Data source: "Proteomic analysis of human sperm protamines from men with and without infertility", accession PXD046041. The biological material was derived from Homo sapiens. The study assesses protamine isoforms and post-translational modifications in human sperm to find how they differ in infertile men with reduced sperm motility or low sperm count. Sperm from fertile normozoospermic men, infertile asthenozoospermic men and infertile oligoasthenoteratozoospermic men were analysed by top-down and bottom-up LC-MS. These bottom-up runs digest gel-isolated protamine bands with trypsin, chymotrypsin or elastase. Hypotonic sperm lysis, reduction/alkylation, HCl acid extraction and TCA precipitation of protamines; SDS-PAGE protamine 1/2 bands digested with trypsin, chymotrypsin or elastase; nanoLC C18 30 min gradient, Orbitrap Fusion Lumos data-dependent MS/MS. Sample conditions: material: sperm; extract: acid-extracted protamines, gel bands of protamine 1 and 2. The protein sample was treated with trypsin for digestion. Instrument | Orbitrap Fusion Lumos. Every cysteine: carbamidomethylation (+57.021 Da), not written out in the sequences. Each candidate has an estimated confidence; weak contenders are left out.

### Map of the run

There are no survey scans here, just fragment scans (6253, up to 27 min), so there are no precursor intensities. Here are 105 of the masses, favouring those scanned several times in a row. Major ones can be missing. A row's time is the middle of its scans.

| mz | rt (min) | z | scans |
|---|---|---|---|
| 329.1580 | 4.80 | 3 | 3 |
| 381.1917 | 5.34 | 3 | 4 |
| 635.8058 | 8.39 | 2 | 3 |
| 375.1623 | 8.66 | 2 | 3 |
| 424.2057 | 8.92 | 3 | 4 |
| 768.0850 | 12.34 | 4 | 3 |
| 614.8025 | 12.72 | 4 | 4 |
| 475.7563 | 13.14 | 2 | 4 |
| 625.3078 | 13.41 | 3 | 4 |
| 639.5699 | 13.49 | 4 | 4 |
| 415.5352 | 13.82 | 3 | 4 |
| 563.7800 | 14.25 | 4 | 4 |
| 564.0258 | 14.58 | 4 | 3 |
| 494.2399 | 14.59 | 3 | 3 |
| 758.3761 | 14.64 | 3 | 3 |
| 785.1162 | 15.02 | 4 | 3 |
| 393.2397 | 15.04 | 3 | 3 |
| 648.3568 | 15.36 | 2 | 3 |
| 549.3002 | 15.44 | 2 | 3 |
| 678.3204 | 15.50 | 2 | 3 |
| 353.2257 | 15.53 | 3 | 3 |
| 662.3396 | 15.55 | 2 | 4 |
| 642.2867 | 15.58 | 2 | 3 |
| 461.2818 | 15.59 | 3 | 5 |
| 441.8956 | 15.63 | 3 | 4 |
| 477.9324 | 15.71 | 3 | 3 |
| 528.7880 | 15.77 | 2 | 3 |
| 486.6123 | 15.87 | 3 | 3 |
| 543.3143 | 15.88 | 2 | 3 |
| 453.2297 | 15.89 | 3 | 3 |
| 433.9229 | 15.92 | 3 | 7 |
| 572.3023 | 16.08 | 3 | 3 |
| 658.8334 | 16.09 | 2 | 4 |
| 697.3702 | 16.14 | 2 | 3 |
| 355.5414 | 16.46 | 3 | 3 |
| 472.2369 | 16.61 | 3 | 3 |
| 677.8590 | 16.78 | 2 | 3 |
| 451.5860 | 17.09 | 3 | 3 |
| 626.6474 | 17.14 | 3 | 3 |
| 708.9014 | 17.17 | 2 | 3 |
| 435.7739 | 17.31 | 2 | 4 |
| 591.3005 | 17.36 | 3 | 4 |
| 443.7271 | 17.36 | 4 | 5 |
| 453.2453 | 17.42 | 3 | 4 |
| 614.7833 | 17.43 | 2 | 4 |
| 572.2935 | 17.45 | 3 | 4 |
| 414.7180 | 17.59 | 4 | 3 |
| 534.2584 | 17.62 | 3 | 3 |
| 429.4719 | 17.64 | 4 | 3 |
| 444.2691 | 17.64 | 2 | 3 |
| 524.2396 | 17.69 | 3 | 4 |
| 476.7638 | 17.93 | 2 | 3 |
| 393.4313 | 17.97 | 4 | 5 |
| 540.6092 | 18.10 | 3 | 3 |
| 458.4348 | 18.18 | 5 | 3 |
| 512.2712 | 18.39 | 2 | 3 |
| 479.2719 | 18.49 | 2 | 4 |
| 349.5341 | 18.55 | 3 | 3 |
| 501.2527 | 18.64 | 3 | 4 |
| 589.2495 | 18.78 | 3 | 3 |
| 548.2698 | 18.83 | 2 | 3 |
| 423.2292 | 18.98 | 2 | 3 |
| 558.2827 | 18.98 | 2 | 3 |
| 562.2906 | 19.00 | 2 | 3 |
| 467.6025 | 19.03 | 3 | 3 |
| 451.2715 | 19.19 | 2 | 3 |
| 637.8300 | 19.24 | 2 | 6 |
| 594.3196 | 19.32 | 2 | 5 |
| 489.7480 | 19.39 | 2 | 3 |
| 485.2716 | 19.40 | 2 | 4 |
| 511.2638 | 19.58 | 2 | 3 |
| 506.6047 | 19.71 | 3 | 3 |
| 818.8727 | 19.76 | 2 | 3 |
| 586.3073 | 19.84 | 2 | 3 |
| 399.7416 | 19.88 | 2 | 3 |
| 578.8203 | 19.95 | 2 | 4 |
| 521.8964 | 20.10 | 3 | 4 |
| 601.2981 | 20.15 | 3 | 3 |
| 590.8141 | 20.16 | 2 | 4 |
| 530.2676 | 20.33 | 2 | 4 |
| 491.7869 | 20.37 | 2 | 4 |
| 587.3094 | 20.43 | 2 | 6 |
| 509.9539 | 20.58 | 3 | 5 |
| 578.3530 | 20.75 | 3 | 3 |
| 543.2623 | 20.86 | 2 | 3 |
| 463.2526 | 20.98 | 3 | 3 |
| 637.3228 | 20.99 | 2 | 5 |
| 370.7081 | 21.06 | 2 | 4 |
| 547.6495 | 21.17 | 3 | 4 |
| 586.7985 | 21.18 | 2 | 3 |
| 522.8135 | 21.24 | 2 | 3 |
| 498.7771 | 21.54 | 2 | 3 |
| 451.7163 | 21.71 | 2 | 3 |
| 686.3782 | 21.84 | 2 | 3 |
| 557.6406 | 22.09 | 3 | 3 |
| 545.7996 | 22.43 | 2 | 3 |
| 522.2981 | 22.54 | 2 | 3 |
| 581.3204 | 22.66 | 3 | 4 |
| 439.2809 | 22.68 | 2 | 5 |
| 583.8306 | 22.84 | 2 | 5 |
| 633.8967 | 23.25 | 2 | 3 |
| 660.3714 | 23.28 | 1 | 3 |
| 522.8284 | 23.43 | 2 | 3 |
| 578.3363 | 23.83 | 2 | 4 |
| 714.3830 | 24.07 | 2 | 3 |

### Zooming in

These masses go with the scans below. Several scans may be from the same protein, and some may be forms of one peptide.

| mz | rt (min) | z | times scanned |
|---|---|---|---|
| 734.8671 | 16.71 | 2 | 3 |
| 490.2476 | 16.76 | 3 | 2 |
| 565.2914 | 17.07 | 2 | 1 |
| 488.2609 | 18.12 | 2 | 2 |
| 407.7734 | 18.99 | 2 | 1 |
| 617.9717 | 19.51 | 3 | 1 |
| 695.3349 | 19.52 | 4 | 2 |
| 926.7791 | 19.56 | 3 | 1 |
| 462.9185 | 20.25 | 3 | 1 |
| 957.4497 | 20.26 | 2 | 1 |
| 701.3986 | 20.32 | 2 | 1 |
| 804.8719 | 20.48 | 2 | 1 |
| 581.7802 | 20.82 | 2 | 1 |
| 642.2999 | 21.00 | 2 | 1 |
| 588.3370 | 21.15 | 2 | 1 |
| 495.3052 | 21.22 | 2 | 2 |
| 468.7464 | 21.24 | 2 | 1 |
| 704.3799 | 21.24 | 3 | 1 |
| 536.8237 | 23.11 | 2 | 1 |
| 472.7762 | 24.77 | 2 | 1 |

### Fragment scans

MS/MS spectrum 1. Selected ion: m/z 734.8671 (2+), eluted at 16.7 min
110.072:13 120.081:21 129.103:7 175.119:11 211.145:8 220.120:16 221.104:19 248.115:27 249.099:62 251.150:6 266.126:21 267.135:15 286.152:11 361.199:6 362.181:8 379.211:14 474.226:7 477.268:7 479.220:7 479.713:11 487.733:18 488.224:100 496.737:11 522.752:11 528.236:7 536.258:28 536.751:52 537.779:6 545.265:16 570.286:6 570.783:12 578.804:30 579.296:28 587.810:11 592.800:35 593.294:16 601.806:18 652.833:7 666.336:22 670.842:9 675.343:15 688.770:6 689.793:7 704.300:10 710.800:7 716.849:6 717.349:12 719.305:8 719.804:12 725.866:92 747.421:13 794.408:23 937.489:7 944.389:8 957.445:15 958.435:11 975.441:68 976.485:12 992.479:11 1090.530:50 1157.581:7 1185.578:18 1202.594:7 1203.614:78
Peptide candidates:
* QHLNNDRNPLFT, 0.99
Fragment assignments: {"y2": 267.14, "y4": 477.27, "y6": 747.42, "y8": 976.49, "y9": 1090.53, "y10": 1203.61, "y11^2": 670.84, "b2": 266.13, "b3": 379.21, "b8": 992.48, "b8^2": 496.74, "b9^2": 545.27, "b10": 1202.59, "b10^2": 601.81, "b11^2": 675.34, "b2-H2O": 248.12, "b2-NH3": 249.10, "b3-H2O": 361.20, "b3-NH3": 362.18, "b8-NH3": 975.44, "b8-H2O^2": 487.73, "b8-NH3^2": 488.22, "b9-H2O^2": 536.26, "b9-NH3^2": 536.75, "b10-NH3": 1185.58, "b10-H2O^2": 592.80, "b10-NH3^2": 593.29, "b11-H2O^2": 666.34, "precursor-H2O^2": 725.87, "internal-PL": 211.15, "internal-HL": 251.15, "Imm-H": 110.07, "Imm-F": 120.08}

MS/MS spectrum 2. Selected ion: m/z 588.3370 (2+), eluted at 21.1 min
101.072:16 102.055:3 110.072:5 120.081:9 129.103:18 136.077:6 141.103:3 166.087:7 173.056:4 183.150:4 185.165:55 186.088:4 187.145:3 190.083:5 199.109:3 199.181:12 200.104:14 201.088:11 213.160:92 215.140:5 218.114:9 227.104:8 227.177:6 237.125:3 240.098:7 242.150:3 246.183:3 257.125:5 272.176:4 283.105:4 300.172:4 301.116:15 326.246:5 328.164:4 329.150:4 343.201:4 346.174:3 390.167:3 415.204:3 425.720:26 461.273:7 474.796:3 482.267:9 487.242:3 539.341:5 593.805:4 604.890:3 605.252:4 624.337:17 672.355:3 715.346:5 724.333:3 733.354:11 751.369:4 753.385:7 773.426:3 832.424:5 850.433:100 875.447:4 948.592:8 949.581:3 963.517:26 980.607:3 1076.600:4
Peptide candidates:
* VLLPEYGGTKV, 0.99
Fragment assignments: {"y2": 246.18, "y5": 461.27, "y6": 624.34, "y7": 753.39, "y8": 850.43, "y8^2": 425.72, "y9": 963.52, "y9^2": 482.27, "y10": 1076.60, "b2": 213.16, "b3": 326.25, "y8-H2O": 832.42, "a2": 185.17, "internal-PE-CO": 199.11, "internal-LL-CO": 199.18, "internal-PE": 227.10, "internal-LL": 227.18, "internal-PEY": 390.17, "Imm-E": 102.06, "Imm-Y": 136.08}

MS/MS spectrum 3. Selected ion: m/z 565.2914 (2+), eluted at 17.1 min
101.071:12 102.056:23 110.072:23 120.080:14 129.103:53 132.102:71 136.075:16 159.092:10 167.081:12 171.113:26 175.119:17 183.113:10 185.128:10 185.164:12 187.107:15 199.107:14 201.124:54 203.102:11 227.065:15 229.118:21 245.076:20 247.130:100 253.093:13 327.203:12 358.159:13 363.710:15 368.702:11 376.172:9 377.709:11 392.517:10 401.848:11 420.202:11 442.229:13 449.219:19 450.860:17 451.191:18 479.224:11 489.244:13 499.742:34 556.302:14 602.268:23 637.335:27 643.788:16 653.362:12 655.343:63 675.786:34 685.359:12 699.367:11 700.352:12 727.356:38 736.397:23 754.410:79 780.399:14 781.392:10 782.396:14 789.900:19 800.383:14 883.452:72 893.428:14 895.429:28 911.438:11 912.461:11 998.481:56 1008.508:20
Peptide candidates:
* TPKGPSSVEDI, 0.99
Fragment assignments: {"y1": 132.10, "y2": 247.13, "y3": 376.17, "b2": 199.11, "b3": 327.20, "b7": 655.34, "b8": 754.41, "b8^2": 377.71, "b9": 883.45, "b9^2": 442.23, "b10": 998.48, "b10^2": 499.74, "y2-H2O": 229.12, "y3-H2O": 358.16, "b7-H2O": 637.34, "b8-H2O": 736.40, "b8-H2O^2": 368.70, "a2": 171.11, "internal-SV": 187.11, "internal-ED-H2O": 227.07, "internal-ED": 245.08, "Imm-E": 102.06}

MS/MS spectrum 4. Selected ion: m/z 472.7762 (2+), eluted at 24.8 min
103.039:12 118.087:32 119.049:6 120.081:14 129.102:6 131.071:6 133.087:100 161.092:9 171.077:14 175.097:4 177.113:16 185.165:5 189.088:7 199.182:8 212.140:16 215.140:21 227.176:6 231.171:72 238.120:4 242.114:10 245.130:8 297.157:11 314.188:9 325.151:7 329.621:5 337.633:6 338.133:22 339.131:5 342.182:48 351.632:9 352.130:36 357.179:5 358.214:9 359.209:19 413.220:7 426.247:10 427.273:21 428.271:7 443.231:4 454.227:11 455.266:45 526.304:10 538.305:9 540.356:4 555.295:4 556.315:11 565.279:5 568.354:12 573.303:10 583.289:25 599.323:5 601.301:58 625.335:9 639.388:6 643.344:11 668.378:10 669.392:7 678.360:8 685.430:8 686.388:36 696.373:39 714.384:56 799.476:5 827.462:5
Peptide candidates:
* TSAPPFILV, 0.99
Fragment assignments: {"y1": 118.09, "y2": 231.17, "y6": 685.43, "b2": 189.09, "b4": 357.18, "b5": 454.23, "b6": 601.30, "b7": 714.38, "b8": 827.46, "b2-H2O": 171.08, "b3-H2O": 242.11, "b6-H2O": 583.29, "b7-H2O": 696.37, "a2": 161.09, "a6": 573.30, "a7": 686.39, "a8": 799.48, "internal-PPF": 342.18, "internal-PFI": 358.21, "internal-APPF": 413.22, "internal-PPFI": 455.27, "internal-PPFIL": 568.35, "Imm-F": 120.08}

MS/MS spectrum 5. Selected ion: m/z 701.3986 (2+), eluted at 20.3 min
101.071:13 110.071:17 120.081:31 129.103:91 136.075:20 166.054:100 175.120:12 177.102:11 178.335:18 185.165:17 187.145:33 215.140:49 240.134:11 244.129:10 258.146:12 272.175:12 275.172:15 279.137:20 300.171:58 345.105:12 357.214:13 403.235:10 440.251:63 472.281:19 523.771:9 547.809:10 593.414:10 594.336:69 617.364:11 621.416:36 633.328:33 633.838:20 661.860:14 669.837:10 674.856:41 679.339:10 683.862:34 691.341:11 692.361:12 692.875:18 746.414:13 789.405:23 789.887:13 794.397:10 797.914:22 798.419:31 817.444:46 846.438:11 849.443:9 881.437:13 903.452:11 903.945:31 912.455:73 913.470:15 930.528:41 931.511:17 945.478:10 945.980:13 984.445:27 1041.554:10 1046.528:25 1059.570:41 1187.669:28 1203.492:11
Peptide candidates:
* TLKELAETLQQK, 0.99
Fragment assignments: {"y2": 275.17, "y3": 403.24, "y5": 617.36, "y6": 746.41, "y7": 817.44, "y8": 930.53, "y9": 1059.57, "y10": 1187.67, "y10^2": 594.34, "b2": 215.14, "b4": 472.28, "y1-H2O": 129.10, "y2-NH3": 258.15, "y9-H2O": 1041.55, "a2": 187.15, "Imm-Q": 101.07}

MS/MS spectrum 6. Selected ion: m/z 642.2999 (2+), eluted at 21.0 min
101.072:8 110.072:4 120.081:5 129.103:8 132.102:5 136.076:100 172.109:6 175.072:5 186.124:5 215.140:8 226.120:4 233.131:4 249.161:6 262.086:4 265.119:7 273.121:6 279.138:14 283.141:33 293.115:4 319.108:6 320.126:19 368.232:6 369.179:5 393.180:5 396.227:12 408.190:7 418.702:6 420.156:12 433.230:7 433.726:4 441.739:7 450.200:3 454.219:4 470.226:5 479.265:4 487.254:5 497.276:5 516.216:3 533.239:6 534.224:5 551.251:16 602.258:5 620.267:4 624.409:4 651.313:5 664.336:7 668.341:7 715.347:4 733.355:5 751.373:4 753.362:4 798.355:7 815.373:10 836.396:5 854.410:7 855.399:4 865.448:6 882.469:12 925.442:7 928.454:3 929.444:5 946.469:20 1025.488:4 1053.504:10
Peptide candidates:
* SSYPGQITGNM(+15.99)I, 0.99
Fragment assignments: {"y1": 132.10, "y2": 279.14, "y3": 393.18, "y4": 450.20, "y5": 551.25, "y6": 664.34, "y9": 946.47, "b2": 175.07, "b6": 620.27, "b7": 733.36, "y2-CH4SO": 215.14, "y5-CH4SO": 487.25, "y5-H2O": 533.24, "y5-NH3": 534.22, "y9-CH4SO": 882.47, "y9-H2O": 928.45, "y9-NH3": 929.44, "b3-H2O": 320.13, "b6-H2O": 602.26, "b7-H2O": 715.35, "internal-NM(+15.99)": 262.09, "internal-TGN": 273.12, "internal-PGQ": 283.14, "internal-GNM(+15.99)": 319.11, "internal-PGQI": 396.23, "internal-TGNM(+15.99)": 420.16, "internal-PGQIT": 497.28, "Imm-Q": 101.07, "Imm-Y": 136.08}

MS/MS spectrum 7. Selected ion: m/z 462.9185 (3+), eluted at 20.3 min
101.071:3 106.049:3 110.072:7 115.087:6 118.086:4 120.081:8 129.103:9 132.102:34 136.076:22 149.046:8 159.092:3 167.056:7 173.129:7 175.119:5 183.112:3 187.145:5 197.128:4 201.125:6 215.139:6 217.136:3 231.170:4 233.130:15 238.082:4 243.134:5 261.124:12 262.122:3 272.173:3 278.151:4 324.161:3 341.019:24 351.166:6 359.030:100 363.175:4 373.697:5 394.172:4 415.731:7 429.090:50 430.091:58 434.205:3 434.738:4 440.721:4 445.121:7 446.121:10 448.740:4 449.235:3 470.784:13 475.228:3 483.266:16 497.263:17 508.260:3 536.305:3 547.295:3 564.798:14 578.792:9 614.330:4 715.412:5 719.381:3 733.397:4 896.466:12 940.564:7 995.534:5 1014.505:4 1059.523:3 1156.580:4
Peptide candidates:
* AGPHKEIYPYVI, 0.95
Fragment assignments: {"y1": 132.10, "y2": 231.17, "b4": 363.18, "b7": 733.40, "b8": 896.47, "b8^2": 448.74, "b9^2": 497.26, "b10": 1156.58, "b10^2": 578.79, "a2": 101.07, "Imm-H": 110.07, "Imm-Y": 136.08}

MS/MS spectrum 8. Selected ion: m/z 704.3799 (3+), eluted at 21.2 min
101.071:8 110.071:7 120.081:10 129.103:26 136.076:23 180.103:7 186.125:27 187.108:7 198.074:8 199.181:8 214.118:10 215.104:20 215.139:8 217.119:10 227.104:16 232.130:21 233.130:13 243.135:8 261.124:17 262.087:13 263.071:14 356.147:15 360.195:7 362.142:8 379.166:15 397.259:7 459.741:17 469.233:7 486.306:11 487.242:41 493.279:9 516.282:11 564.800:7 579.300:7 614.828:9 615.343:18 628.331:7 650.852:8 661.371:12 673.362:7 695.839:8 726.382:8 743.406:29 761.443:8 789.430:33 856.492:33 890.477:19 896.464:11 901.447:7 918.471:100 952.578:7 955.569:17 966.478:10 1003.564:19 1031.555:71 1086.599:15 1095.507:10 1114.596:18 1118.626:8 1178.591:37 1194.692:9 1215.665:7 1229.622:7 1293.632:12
Relative to scan 7, the neutral mass is about 724.38 Da heavier. The peaks in common include that scan's b8. Shifted by that mass: that scan's y1 to 856.49 (y7 here), y2 to 955.57 (y8 here).
Peptide candidates:
* AGPHKEIYPYVIQELRPT, 0.90
Fragment assignments: {"y2": 217.12, "y4": 486.31, "y5": 615.34, "y6": 743.41, "y7": 856.49, "y8": 955.57, "y9": 1118.63, "y10": 1215.67, "b8": 896.46, "b11^2": 628.33, "y6-NH3": 726.38, "a2": 101.07, "Imm-H": 110.07, "Imm-Y": 136.08}

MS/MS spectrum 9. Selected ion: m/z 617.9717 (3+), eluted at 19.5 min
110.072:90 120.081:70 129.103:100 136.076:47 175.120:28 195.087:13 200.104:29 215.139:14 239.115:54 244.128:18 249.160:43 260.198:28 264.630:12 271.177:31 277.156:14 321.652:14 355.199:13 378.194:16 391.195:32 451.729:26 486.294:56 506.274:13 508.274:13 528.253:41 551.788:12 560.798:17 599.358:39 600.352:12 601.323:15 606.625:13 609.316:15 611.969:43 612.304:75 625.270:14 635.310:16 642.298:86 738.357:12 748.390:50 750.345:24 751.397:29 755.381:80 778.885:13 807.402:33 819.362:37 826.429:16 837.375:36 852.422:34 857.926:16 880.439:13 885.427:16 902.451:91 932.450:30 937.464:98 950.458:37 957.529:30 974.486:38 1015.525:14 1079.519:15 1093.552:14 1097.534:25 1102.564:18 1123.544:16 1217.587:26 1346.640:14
Peptide candidates:
* HTGPLEDSLFLNHSER, 0.99
Fragment assignments: {"y1": 175.12, "y3": 391.20, "y4": 528.25, "y4^2": 264.63, "y5": 642.30, "y5^2": 321.65, "y6": 755.38, "y6^2": 378.19, "y7": 902.45, "y7^2": 451.73, "y8": 1015.53, "y8^2": 508.27, "y9": 1102.56, "y9^2": 551.79, "y10": 1217.59, "y11": 1346.64, "y13^2": 778.89, "y14^2": 807.40, "y15^2": 857.93, "b2": 239.12, "b5": 506.27, "b6": 635.31, "b7": 750.35, "b8": 837.38, "b9": 950.46, "b10": 1097.53, "y5-NH3": 625.27, "y6-NH3": 738.36, "y7-NH3": 885.43, "b8-H2O": 819.36, "b9-H2O": 932.45, "b10-H2O": 1079.52, "precursor-H2O^3": 611.97, "precursor-NH3^3": 612.30, "Imm-H": 110.07, "Imm-F": 120.08}

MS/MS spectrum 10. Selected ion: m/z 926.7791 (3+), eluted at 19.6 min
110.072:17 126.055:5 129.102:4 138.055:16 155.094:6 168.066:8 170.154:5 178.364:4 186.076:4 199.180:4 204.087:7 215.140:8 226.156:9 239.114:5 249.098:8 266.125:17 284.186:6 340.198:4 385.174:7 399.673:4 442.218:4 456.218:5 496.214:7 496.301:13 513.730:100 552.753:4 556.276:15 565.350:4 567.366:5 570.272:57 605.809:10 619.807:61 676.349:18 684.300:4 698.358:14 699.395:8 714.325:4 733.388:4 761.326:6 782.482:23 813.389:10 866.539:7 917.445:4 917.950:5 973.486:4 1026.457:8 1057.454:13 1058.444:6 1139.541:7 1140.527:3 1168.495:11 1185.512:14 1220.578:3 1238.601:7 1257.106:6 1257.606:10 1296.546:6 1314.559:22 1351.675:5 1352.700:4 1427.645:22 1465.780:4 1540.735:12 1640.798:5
Peptide candidates:
* HQHGSHGGLDIVIIEQEDDSDRHLA, 0.99
Fragment assignments: {"y3": 340.20, "y4": 496.30, "y6": 698.36, "y7": 813.39, "y9": 1057.45, "y10": 1185.51, "y11": 1314.56, "y12": 1427.65, "y12^2": 714.33, "y13": 1540.74, "y23^2": 1257.11, "b2": 266.13, "b6": 684.30, "b8^2": 399.67, "b9^2": 456.22, "b10": 1026.46, "b10^2": 513.73, "b11": 1139.54, "b11^2": 570.27, "b12": 1238.60, "b12^2": 619.81, "b13": 1351.68, "b13^2": 676.35, "y10-NH3": 1168.50, "y11-H2O": 1296.55, "b2-NH3": 249.10, "b3-H2O": 385.17, "b12-H2O": 1220.58, "b17-NH3^2": 917.45, "Imm-H": 110.07, "b17-NH3^2 M+1": 917.95, "y23^2 M+1": 1257.61}

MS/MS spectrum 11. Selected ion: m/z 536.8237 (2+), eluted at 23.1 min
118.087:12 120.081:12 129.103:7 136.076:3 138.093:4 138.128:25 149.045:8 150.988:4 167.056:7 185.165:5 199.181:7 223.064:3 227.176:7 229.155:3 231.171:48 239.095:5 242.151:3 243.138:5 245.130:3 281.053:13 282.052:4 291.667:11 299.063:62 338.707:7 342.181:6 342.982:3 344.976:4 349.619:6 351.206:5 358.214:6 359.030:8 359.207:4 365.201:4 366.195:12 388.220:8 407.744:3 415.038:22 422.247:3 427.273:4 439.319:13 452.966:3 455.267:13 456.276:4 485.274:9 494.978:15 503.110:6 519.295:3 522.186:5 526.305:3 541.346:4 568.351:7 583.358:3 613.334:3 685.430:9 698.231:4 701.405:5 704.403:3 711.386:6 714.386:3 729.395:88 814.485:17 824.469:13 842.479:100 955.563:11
Against scan 4, the neutral mass is about 128.10 Da heavier. The peaks in common include scan 4's y1, y2 and y6. Shifted by that mass: scan 4's b4 to 485.27 (b5 here), b6 to 729.40 (b7 here), b7 to 842.48 (b8 here), b8 to 955.56 (b9 here).
Peptide candidates:
* KTSAPPFILV, 0.99
Fragment assignments: {"y1": 118.09, "y2": 231.17, "y6": 685.43, "b4": 388.22, "b5": 485.27, "b5^2": 243.14, "b6^2": 291.67, "b7": 729.40, "b7^2": 365.20, "b8": 842.48, "b9": 955.56, "b7-H2O": 711.39, "b8-H2O": 824.47, "a7": 701.41, "a8": 814.49, "internal-IL-CO": 199.18, "internal-IL": 227.18, "internal-PF": 245.13, "internal-PPF": 342.18, "internal-PFI": 358.21, "internal-PPFI": 455.27, "internal-PPFIL": 568.35, "Imm-F": 120.08}

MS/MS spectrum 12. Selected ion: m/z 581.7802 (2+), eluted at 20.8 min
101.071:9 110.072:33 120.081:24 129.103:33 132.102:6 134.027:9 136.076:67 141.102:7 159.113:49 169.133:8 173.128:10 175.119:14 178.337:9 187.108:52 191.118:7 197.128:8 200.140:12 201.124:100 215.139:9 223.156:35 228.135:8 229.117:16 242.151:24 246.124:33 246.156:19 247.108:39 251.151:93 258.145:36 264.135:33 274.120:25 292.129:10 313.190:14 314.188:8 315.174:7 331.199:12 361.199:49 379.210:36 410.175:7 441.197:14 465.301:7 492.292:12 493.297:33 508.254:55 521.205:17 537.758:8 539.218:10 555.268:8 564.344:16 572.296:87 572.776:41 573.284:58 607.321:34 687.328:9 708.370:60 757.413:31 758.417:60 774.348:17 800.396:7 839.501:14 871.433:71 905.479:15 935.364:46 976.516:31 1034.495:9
Peptide candidates:
* QYYTVFDRA, 0.99
Fragment assignments: {"y2": 246.16, "y4": 508.25, "y5": 607.32, "y6": 708.37, "y7": 871.43, "y8": 1034.50, "b2": 292.13, "b2-H2O": 274.12, "b4-NH3": 539.22, "a1": 101.07, "a2": 264.14, "precursor-H2O^2": 572.78, "Imm-F": 120.08, "Imm-Y": 136.08}

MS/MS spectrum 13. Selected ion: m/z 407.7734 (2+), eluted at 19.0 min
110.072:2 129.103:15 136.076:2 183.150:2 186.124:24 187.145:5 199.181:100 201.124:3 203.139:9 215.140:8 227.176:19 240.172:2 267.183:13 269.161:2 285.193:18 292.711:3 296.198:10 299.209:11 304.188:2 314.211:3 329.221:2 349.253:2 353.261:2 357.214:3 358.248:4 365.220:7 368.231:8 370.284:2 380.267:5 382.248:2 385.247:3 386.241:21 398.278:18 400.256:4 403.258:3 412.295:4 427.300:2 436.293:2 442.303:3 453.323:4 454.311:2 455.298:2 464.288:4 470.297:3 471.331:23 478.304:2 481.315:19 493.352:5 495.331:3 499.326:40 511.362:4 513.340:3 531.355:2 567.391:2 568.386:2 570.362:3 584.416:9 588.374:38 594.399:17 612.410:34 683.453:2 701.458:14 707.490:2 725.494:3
Peptide candidates:
* LLGKVTIA, 0.99
Fragment assignments: {"y2": 203.14, "y3": 304.19, "y4": 403.26, "y5": 531.36, "y6": 588.37, "y7": 701.46, "b2": 227.18, "b4": 412.30, "b5": 511.36, "b6": 612.41, "b7": 725.49, "y4-H2O": 385.25, "y5-H2O": 513.34, "y6-H2O": 570.36, "y7-H2O": 683.45, "b5-H2O": 493.35, "b6-H2O": 594.40, "b7-H2O": 707.49, "a2": 199.18, "a6": 584.42, "internal-GK": 186.12, "internal-TI-CO": 187.15, "internal-VT": 201.12, "internal-TI": 215.14, "internal-GKV": 285.19, "internal-VTI-H2O": 296.20, "internal-LGK": 299.21, "internal-VTI": 314.21, "internal-KVT": 329.22, "internal-GKVT": 386.24, "internal-LGKV": 398.28, "internal-KVTI": 442.30}

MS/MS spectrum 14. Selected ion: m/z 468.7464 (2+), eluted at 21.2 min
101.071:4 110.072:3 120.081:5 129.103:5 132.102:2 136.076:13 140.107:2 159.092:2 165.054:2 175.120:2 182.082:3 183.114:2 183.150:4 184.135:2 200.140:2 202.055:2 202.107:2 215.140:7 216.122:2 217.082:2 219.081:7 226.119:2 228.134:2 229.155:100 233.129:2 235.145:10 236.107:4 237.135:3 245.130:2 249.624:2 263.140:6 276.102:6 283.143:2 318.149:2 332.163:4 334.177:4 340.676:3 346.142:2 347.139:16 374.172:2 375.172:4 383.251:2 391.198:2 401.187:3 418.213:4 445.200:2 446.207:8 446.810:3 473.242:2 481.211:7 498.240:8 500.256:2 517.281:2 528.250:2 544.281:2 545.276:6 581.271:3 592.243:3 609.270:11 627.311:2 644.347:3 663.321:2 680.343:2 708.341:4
Peptide candidates:
* YVAM(+15.99)QVPI, 0.99
Fragment assignments: {"y1": 132.10, "y2": 229.16, "b2": 263.14, "b3": 334.18, "b4": 481.21, "b5": 609.27, "b6": 708.34, "b2-H2O": 245.13, "b5-CH4SO": 545.28, "b5-NH3": 592.24, "a2": 235.15, "a6": 680.34, "internal-QV-CO": 200.14, "internal-AM(+15.99)": 219.08, "internal-QV": 228.13, "internal-M(+15.99)Q": 276.10, "internal-VAM(+15.99)": 318.15, "internal-AM(+15.99)Q": 347.14, "internal-M(+15.99)QV": 375.17, "internal-VAM(+15.99)Q": 446.21, "Imm-Q": 101.07, "Imm-Y": 136.08}

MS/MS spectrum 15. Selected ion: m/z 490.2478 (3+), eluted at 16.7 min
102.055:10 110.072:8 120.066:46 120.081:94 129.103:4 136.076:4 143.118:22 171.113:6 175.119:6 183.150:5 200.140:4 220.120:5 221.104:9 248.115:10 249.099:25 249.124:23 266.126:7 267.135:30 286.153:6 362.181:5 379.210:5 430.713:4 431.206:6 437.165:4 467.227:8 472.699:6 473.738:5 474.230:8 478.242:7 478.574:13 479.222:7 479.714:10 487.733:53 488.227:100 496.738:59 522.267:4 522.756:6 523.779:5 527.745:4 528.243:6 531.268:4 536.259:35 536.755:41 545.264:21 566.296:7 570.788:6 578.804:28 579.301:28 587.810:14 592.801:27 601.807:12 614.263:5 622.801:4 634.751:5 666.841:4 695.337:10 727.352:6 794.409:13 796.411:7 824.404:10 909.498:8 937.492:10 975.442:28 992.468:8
The same neutral mass as scan 1, in a different charge state and at about the same time. Shared peaks include that scan's b2, b3, b8, b8^2, b9^2, b10^2 and y2.
Peptide candidates:
* QHLNNDRNPLFT, 0.99
Fragment assignments: {"y1": 120.07, "y2": 267.14, "b2": 266.13, "b3": 379.21, "b8": 992.47, "b8^2": 496.74, "b9^2": 545.26, "b10^2": 601.81, "y1-H2O": 102.06, "y2-H2O": 249.12, "b2-H2O": 248.12, "b2-NH3": 249.10, "b3-NH3": 362.18, "b7-H2O^2": 430.71, "b7-NH3^2": 431.21, "b8-NH3": 975.44, "b8-H2O^2": 487.73, "b8-NH3^2": 488.23, "b9-H2O^2": 536.26, "b9-NH3^2": 536.76, "b10-H2O^2": 592.80, "Imm-H": 110.07, "Imm-F": 120.08}

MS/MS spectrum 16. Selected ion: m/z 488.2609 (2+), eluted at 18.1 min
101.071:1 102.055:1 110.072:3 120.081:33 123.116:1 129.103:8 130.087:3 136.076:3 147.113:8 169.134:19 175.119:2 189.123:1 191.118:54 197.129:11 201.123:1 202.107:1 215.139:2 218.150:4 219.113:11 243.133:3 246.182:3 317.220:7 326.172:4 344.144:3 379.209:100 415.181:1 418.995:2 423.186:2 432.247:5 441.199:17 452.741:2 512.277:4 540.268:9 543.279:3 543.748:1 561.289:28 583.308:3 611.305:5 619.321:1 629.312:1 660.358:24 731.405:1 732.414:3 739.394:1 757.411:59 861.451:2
Peptide candidates:
* AFPVEDVAK, 0.99
Fragment assignments: {"y1": 147.11, "y2": 218.15, "y3": 317.22, "y4": 432.25, "y5": 561.29, "y6": 660.36, "y7": 757.41, "y7^2": 379.21, "y8^2": 452.74, "b2": 219.11, "y1-H2O": 129.10, "y1-NH3": 130.09, "y2-NH3": 201.12, "y5-H2O": 543.28, "y7-H2O": 739.39, "a2": 191.12, "internal-PV-CO": 169.13, "internal-PV": 197.13, "internal-PVE": 326.17, "internal-VED": 344.14, "internal-EDVA": 415.18, "internal-PVED": 441.20, "internal-PVEDV": 540.27, "internal-PVEDVA": 611.31, "Imm-E": 102.06, "Imm-F": 120.08}

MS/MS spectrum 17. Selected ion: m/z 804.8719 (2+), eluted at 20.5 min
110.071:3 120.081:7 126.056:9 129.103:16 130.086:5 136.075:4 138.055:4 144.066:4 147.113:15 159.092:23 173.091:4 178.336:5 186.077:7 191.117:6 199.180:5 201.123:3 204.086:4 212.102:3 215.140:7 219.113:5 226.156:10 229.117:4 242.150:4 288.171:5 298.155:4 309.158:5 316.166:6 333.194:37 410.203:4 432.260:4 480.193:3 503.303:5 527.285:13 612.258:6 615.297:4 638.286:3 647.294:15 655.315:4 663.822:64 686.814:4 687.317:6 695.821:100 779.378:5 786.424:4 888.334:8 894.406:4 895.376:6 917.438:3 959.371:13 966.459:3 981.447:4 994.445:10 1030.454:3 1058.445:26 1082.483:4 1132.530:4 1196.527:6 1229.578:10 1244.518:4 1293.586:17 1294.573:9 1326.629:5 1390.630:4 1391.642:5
Peptide candidates:
* FAPPNTSDM(+15.99)EAVWK, 0.99
Fragment assignments: {"y1": 147.11, "y2": 333.19, "y3": 432.26, "y4": 503.30, "y6": 779.38, "y7": 894.41, "y8": 981.45, "y9": 1082.48, "y10": 1196.53, "y11": 1293.59, "y11^2": 647.29, "y12": 1390.63, "y12^2": 695.82, "b2": 219.11, "b3": 316.17, "y1-H2O": 129.10, "y1-NH3": 130.09, "y8-CH4SO": 917.44, "y10-CH4SO": 1132.53, "y11-CH4SO": 1229.58, "y11-CH4SO^2": 615.30, "y11-H2O^2": 638.29, "y12-CH4SO": 1326.63, "y12-CH4SO^2": 663.82, "y12-H2O^2": 686.81, "b3-H2O": 298.16, "a2": 191.12, "a3": 288.17, "internal-PN": 212.10, "internal-PPN": 309.16, "internal-PPNT": 410.20, "Imm-F": 120.08, "Imm-W": 159.09, "y12-H2O^2 M+1": 687.32, "y12 M+1": 1391.64}

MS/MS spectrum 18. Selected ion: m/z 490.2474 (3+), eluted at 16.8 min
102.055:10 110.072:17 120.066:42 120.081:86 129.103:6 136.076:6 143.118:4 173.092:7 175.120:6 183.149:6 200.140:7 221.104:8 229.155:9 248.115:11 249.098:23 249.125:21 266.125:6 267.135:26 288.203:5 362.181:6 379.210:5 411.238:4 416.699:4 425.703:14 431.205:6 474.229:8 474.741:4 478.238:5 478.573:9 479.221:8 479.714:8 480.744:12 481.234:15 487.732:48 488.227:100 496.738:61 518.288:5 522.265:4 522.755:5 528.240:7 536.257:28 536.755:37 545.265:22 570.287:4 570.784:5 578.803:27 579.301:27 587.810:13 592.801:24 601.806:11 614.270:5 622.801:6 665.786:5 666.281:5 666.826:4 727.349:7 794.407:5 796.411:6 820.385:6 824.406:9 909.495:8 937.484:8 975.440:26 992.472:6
The same neutral mass as scan 1, in a different charge state and at about the same time. Recurring here: scan 1's b2, b3, b8, b8^2, b9^2, b10^2 and y2.
Peptide candidates:
* QHLNNDRNPLFT, 0.99
Fragment assignments: {"y1": 120.07, "y2": 267.14, "b2": 266.13, "b3": 379.21, "b8": 992.47, "b8^2": 496.74, "b9^2": 545.27, "b10^2": 601.81, "y1-H2O": 102.06, "y2-H2O": 249.13, "b2-H2O": 248.12, "b2-NH3": 249.10, "b3-NH3": 362.18, "b7-NH3^2": 431.21, "b8-NH3": 975.44, "b8-H2O^2": 487.73, "b8-NH3^2": 488.23, "b9-H2O^2": 536.26, "b9-NH3^2": 536.76, "b10-H2O^2": 592.80, "b11-NH3^2": 666.83, "Imm-H": 110.07, "Imm-F": 120.08}

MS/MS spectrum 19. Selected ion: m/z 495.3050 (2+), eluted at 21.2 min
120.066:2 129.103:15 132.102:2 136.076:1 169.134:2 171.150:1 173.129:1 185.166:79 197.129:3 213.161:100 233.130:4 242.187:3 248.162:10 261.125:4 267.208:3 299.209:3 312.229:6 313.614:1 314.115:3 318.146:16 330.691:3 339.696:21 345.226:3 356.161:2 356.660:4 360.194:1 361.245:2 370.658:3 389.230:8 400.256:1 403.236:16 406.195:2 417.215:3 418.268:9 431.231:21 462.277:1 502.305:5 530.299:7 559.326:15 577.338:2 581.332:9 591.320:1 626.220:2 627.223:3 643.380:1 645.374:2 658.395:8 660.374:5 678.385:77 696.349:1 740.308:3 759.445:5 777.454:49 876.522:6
Peptide candidates:
* LVVPYGLKT, 0.99
Fragment assignments: {"y1": 120.07, "y2": 248.16, "y3": 361.25, "y4": 418.27, "y5": 581.33, "y6": 678.39, "y6^2": 339.70, "y7": 777.45, "y7^2": 389.23, "y8": 876.52, "b2": 213.16, "b3": 312.23, "y4-H2O": 400.26, "y6-H2O": 660.37, "y6-H2O^2": 330.69, "y7-H2O": 759.45, "a2": 185.17, "internal-VP-CO": 169.13, "internal-VP": 197.13, "internal-PY-CO": 233.13, "internal-LK": 242.19, "internal-PY": 261.13, "internal-GLK": 299.21, "internal-PYG": 318.15, "internal-VPY": 360.19, "internal-VPYG": 417.22, "internal-PYGL": 431.23, "internal-PYGLK": 559.33, "Imm-Y": 136.08}

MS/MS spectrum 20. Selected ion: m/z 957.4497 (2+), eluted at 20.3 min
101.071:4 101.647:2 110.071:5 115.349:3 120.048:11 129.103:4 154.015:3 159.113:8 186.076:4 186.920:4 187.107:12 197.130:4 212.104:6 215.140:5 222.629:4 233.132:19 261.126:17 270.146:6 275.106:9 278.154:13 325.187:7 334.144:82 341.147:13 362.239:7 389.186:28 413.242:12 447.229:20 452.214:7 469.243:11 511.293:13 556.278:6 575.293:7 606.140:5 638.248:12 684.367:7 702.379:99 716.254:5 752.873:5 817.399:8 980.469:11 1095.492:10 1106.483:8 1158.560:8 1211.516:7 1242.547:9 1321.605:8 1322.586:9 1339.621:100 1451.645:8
Peptide candidates:
* SVM(+15.99)LQPFDYDPNEKSK, 0.99
Fragment assignments: {"y3": 362.24, "y6": 702.38, "y7": 817.40, "y8": 980.47, "y9": 1095.49, "y10": 1242.55, "y11": 1339.62, "b2": 187.11, "b3": 334.14, "b4": 447.23, "b5": 575.29, "y1-H2O": 129.10, "y6-H2O": 684.37, "y11-H2O": 1321.61, "y11-NH3": 1322.59, "b3-CH4SO": 270.15, "a2": 159.11, "internal-PN": 212.10, "internal-M(+15.99)L-CO": 233.13, "internal-M(+15.99)L": 261.13, "internal-PNE": 341.15, "internal-M(+15.99)LQ": 389.19, "internal-PNEK": 469.24, "internal-PFDYD": 638.25, "Imm-Q": 101.07}

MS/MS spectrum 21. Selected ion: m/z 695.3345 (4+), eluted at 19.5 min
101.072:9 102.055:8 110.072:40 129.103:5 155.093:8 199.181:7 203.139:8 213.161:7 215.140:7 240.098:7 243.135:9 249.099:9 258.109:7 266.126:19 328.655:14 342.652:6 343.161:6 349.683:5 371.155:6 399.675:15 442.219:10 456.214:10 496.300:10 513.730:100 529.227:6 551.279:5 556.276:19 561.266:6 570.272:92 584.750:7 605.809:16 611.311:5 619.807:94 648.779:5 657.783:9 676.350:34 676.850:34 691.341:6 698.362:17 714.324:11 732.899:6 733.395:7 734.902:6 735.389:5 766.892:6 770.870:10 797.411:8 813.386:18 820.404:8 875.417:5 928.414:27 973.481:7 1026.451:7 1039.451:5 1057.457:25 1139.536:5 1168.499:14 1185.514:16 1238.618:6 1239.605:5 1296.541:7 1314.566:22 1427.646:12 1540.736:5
Same neutral mass as scan 10, at another charge and at about the same time. The peaks in common include scan 10's y6, y7, y9, y10, y11, y12, y12^2 and y13.
Peptide candidates:
* HQHGSHGGLDIVIIEQEDDSDRHLA, 0.99
Fragment assignments: {"y2": 203.14, "y4": 496.30, "y6": 698.36, "y6^2": 349.68, "y7": 813.39, "y8": 928.41, "y9": 1057.46, "y9^2": 529.23, "y10": 1185.51, "y11": 1314.57, "y11^2": 657.78, "y12": 1427.65, "y12^2": 714.32, "y13": 1540.74, "y13^2": 770.87, "y14^2": 820.40, "b2": 266.13, "b6^2": 342.65, "b8^2": 399.68, "b9^2": 456.21, "b10": 1026.45, "b10^2": 513.73, "b11": 1139.54, "b11^2": 570.27, "b12": 1238.62, "b12^2": 619.81, "b13^2": 676.35, "b14^2": 732.90, "b15^2": 797.41, "y9-H2O": 1039.45, "y10-NH3": 1168.50, "y10-NH3^2": 584.75, "y11-H2O": 1296.54, "y11-H2O^2": 648.78, "b2-NH3": 249.10, "b11-H2O^2": 561.27, "internal-IV": 213.16, "internal-IE-CO": 215.14, "internal-EQ-H2O": 240.10, "internal-IE": 243.14, "internal-EQ": 258.11, "internal-GGLD": 343.16, "Imm-Q": 101.07, "Imm-E": 102.06, "Imm-H": 110.07, "b13^2 M+1": 676.85, "b14^2 M+1": 733.40}

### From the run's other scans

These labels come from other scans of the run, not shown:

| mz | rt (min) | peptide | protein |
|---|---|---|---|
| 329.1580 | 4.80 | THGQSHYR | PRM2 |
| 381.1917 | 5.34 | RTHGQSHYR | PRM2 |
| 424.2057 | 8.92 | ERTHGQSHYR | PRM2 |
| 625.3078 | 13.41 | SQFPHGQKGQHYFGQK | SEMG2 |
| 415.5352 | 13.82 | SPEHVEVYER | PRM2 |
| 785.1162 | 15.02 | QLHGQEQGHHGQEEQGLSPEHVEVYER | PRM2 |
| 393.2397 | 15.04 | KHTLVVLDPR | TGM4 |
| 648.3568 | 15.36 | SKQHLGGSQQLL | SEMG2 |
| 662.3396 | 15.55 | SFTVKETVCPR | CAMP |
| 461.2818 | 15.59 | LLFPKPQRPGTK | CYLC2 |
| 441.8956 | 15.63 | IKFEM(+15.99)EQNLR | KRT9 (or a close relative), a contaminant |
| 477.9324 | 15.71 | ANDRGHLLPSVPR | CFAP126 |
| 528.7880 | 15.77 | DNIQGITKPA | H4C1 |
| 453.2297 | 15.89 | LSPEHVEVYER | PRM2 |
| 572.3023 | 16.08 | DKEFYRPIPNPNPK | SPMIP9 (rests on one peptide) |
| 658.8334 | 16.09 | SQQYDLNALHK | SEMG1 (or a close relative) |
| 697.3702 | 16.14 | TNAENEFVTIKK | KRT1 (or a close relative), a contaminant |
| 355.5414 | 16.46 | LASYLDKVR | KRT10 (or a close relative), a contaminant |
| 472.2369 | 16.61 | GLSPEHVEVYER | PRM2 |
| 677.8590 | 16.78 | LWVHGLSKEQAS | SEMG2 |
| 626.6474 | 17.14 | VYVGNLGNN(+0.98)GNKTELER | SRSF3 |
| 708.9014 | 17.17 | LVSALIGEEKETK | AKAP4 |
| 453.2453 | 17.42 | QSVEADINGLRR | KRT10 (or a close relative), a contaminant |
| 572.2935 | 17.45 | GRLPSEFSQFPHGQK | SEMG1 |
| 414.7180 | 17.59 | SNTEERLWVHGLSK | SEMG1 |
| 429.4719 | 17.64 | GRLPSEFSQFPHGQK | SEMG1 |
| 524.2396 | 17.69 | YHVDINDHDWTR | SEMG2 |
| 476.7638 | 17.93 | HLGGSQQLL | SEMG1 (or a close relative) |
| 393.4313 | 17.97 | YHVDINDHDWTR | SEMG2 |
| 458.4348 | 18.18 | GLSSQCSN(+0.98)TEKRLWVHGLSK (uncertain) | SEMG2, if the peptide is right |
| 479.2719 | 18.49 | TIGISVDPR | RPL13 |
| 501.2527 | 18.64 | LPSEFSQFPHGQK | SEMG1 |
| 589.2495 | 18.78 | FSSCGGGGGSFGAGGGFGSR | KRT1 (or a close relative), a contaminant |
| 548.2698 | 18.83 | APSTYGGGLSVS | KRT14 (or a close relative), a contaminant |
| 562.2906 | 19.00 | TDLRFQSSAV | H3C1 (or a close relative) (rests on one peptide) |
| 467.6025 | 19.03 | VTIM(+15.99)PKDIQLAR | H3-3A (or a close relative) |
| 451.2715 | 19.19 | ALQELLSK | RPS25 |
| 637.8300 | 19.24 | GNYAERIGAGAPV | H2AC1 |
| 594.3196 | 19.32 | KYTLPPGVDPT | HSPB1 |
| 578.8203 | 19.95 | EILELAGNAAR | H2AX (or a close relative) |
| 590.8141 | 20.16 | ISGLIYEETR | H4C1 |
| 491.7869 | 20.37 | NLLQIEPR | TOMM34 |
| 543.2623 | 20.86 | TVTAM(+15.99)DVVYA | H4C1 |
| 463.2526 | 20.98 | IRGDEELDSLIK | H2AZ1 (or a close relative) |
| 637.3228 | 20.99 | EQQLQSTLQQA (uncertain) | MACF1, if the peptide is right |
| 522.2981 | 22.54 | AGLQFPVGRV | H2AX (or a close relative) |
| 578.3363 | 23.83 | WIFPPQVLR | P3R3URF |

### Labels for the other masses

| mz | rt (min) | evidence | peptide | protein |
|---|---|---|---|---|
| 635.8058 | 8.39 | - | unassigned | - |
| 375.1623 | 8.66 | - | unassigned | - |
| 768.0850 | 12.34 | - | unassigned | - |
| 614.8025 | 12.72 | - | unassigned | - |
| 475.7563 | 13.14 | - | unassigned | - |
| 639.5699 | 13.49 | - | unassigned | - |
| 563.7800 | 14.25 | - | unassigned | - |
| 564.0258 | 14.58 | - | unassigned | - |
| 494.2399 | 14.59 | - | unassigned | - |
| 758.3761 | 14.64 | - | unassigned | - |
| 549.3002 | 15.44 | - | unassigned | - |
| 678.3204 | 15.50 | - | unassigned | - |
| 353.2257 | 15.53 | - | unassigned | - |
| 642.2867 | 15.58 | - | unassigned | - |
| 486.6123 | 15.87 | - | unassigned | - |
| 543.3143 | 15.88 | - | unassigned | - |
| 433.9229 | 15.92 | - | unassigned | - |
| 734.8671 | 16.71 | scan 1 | QHLNNDRNPLFT | SEMG1 |
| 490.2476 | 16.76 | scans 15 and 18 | QHLNNDRNPLFT | SEMG1 |
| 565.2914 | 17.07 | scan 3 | TPKGPSSVEDI | NPM1 |
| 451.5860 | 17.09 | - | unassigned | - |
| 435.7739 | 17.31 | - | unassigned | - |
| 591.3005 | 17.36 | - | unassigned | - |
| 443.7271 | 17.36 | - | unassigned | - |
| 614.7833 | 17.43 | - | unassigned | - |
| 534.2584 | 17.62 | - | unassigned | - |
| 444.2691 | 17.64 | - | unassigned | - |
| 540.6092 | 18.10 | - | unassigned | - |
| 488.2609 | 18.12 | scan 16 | AFPVEDVAK | CABYR |
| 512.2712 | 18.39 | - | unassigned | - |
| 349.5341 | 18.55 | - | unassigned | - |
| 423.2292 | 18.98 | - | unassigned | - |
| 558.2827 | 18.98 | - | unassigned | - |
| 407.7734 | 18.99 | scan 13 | LLGKVTIA | H2AJ (or a close relative) |
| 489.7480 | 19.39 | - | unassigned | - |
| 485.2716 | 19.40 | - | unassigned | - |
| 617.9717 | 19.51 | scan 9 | HTGPLEDSLFLNHSER | SPMIP10 |
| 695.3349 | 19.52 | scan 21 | HQHGSHGGLDIVIIEQEDDSDRHLA | SEMG1 |
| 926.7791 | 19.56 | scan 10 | HQHGSHGGLDIVIIEQEDDSDRHLA | SEMG1 |
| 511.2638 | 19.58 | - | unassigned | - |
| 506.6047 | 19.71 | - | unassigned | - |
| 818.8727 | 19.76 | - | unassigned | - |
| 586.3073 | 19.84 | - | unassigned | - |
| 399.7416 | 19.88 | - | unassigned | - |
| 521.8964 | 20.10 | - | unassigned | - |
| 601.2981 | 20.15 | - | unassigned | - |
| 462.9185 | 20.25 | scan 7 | AGPHKEIYPYVI | COX5A |
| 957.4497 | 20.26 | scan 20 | SVM(+15.99)LQPFDYDPNEKSK | VAPA (or a close relative) |
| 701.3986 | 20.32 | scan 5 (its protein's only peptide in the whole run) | TLKELAETLQQK | PTRHD1 (rests on one peptide) |
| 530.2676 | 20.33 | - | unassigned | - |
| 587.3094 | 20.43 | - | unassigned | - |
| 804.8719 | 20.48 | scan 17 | FAPPNTSDM(+15.99)EAVWK | VAPA |
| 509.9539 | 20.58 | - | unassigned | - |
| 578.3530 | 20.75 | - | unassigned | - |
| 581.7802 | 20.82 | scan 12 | QYYTVFDRA | PGA of Sus scrofa, a contaminant |
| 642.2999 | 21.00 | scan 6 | SSYPGQITGNM(+15.99)I | Trypsin (P00761) of Sus scrofa, a contaminant |
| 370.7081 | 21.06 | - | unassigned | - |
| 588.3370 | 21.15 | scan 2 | VLLPEYGGTKV | HSPE1 |
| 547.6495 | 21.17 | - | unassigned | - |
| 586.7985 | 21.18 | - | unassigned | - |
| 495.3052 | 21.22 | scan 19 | LVVPYGLKT | CABYR (or a close relative) |
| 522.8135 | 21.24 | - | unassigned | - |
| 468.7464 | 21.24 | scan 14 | YVAM(+15.99)QVPI | CABYR |
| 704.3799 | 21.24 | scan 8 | AGPHKEIYPYVIQELRPT | COX5A |
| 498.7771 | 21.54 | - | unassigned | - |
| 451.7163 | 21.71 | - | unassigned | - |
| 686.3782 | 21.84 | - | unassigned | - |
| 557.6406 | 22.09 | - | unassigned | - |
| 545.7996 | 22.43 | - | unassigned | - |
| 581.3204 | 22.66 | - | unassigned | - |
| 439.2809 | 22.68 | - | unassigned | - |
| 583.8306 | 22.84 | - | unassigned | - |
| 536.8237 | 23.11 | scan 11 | KTSAPPFILV | CABYR |
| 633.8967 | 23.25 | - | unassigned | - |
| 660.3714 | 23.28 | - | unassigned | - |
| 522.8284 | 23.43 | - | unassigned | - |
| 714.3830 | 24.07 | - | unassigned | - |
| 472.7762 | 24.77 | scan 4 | TSAPPFILV | CABYR |

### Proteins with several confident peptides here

- Scans 1, 10, 15, 18 and 21: 2 peptides of Semenogelin-1 (SEMG1, P04279). These scans cover residues 426-462 of its 462 residues.
- Scans 4, 11, 14, 16 and 19: 5 peptides of Isoform 3 of Calcium-binding tyrosine phosphorylation-regulated protein (CABYR, O75952-3). These scans cover residues 8-16, 254-263, 290-297 and 335-343 of its 379 residues. 1 of the peptides could also come from a close relative.
- Scans 7 and 8: 2 peptides of Cytochrome c oxidase subunit 5A, mitochondrial (COX5A, P20674). These scans cover residues 116-133 of its 150 residues.
- Scans 17 and 20: 2 peptides of Vesicle-associated membrane protein-associated protein A (VAPA, Q9P0L0). These scans cover residues 77-92 and 101-114 of its 249 residues. 1 of the peptides could also come from a close relative.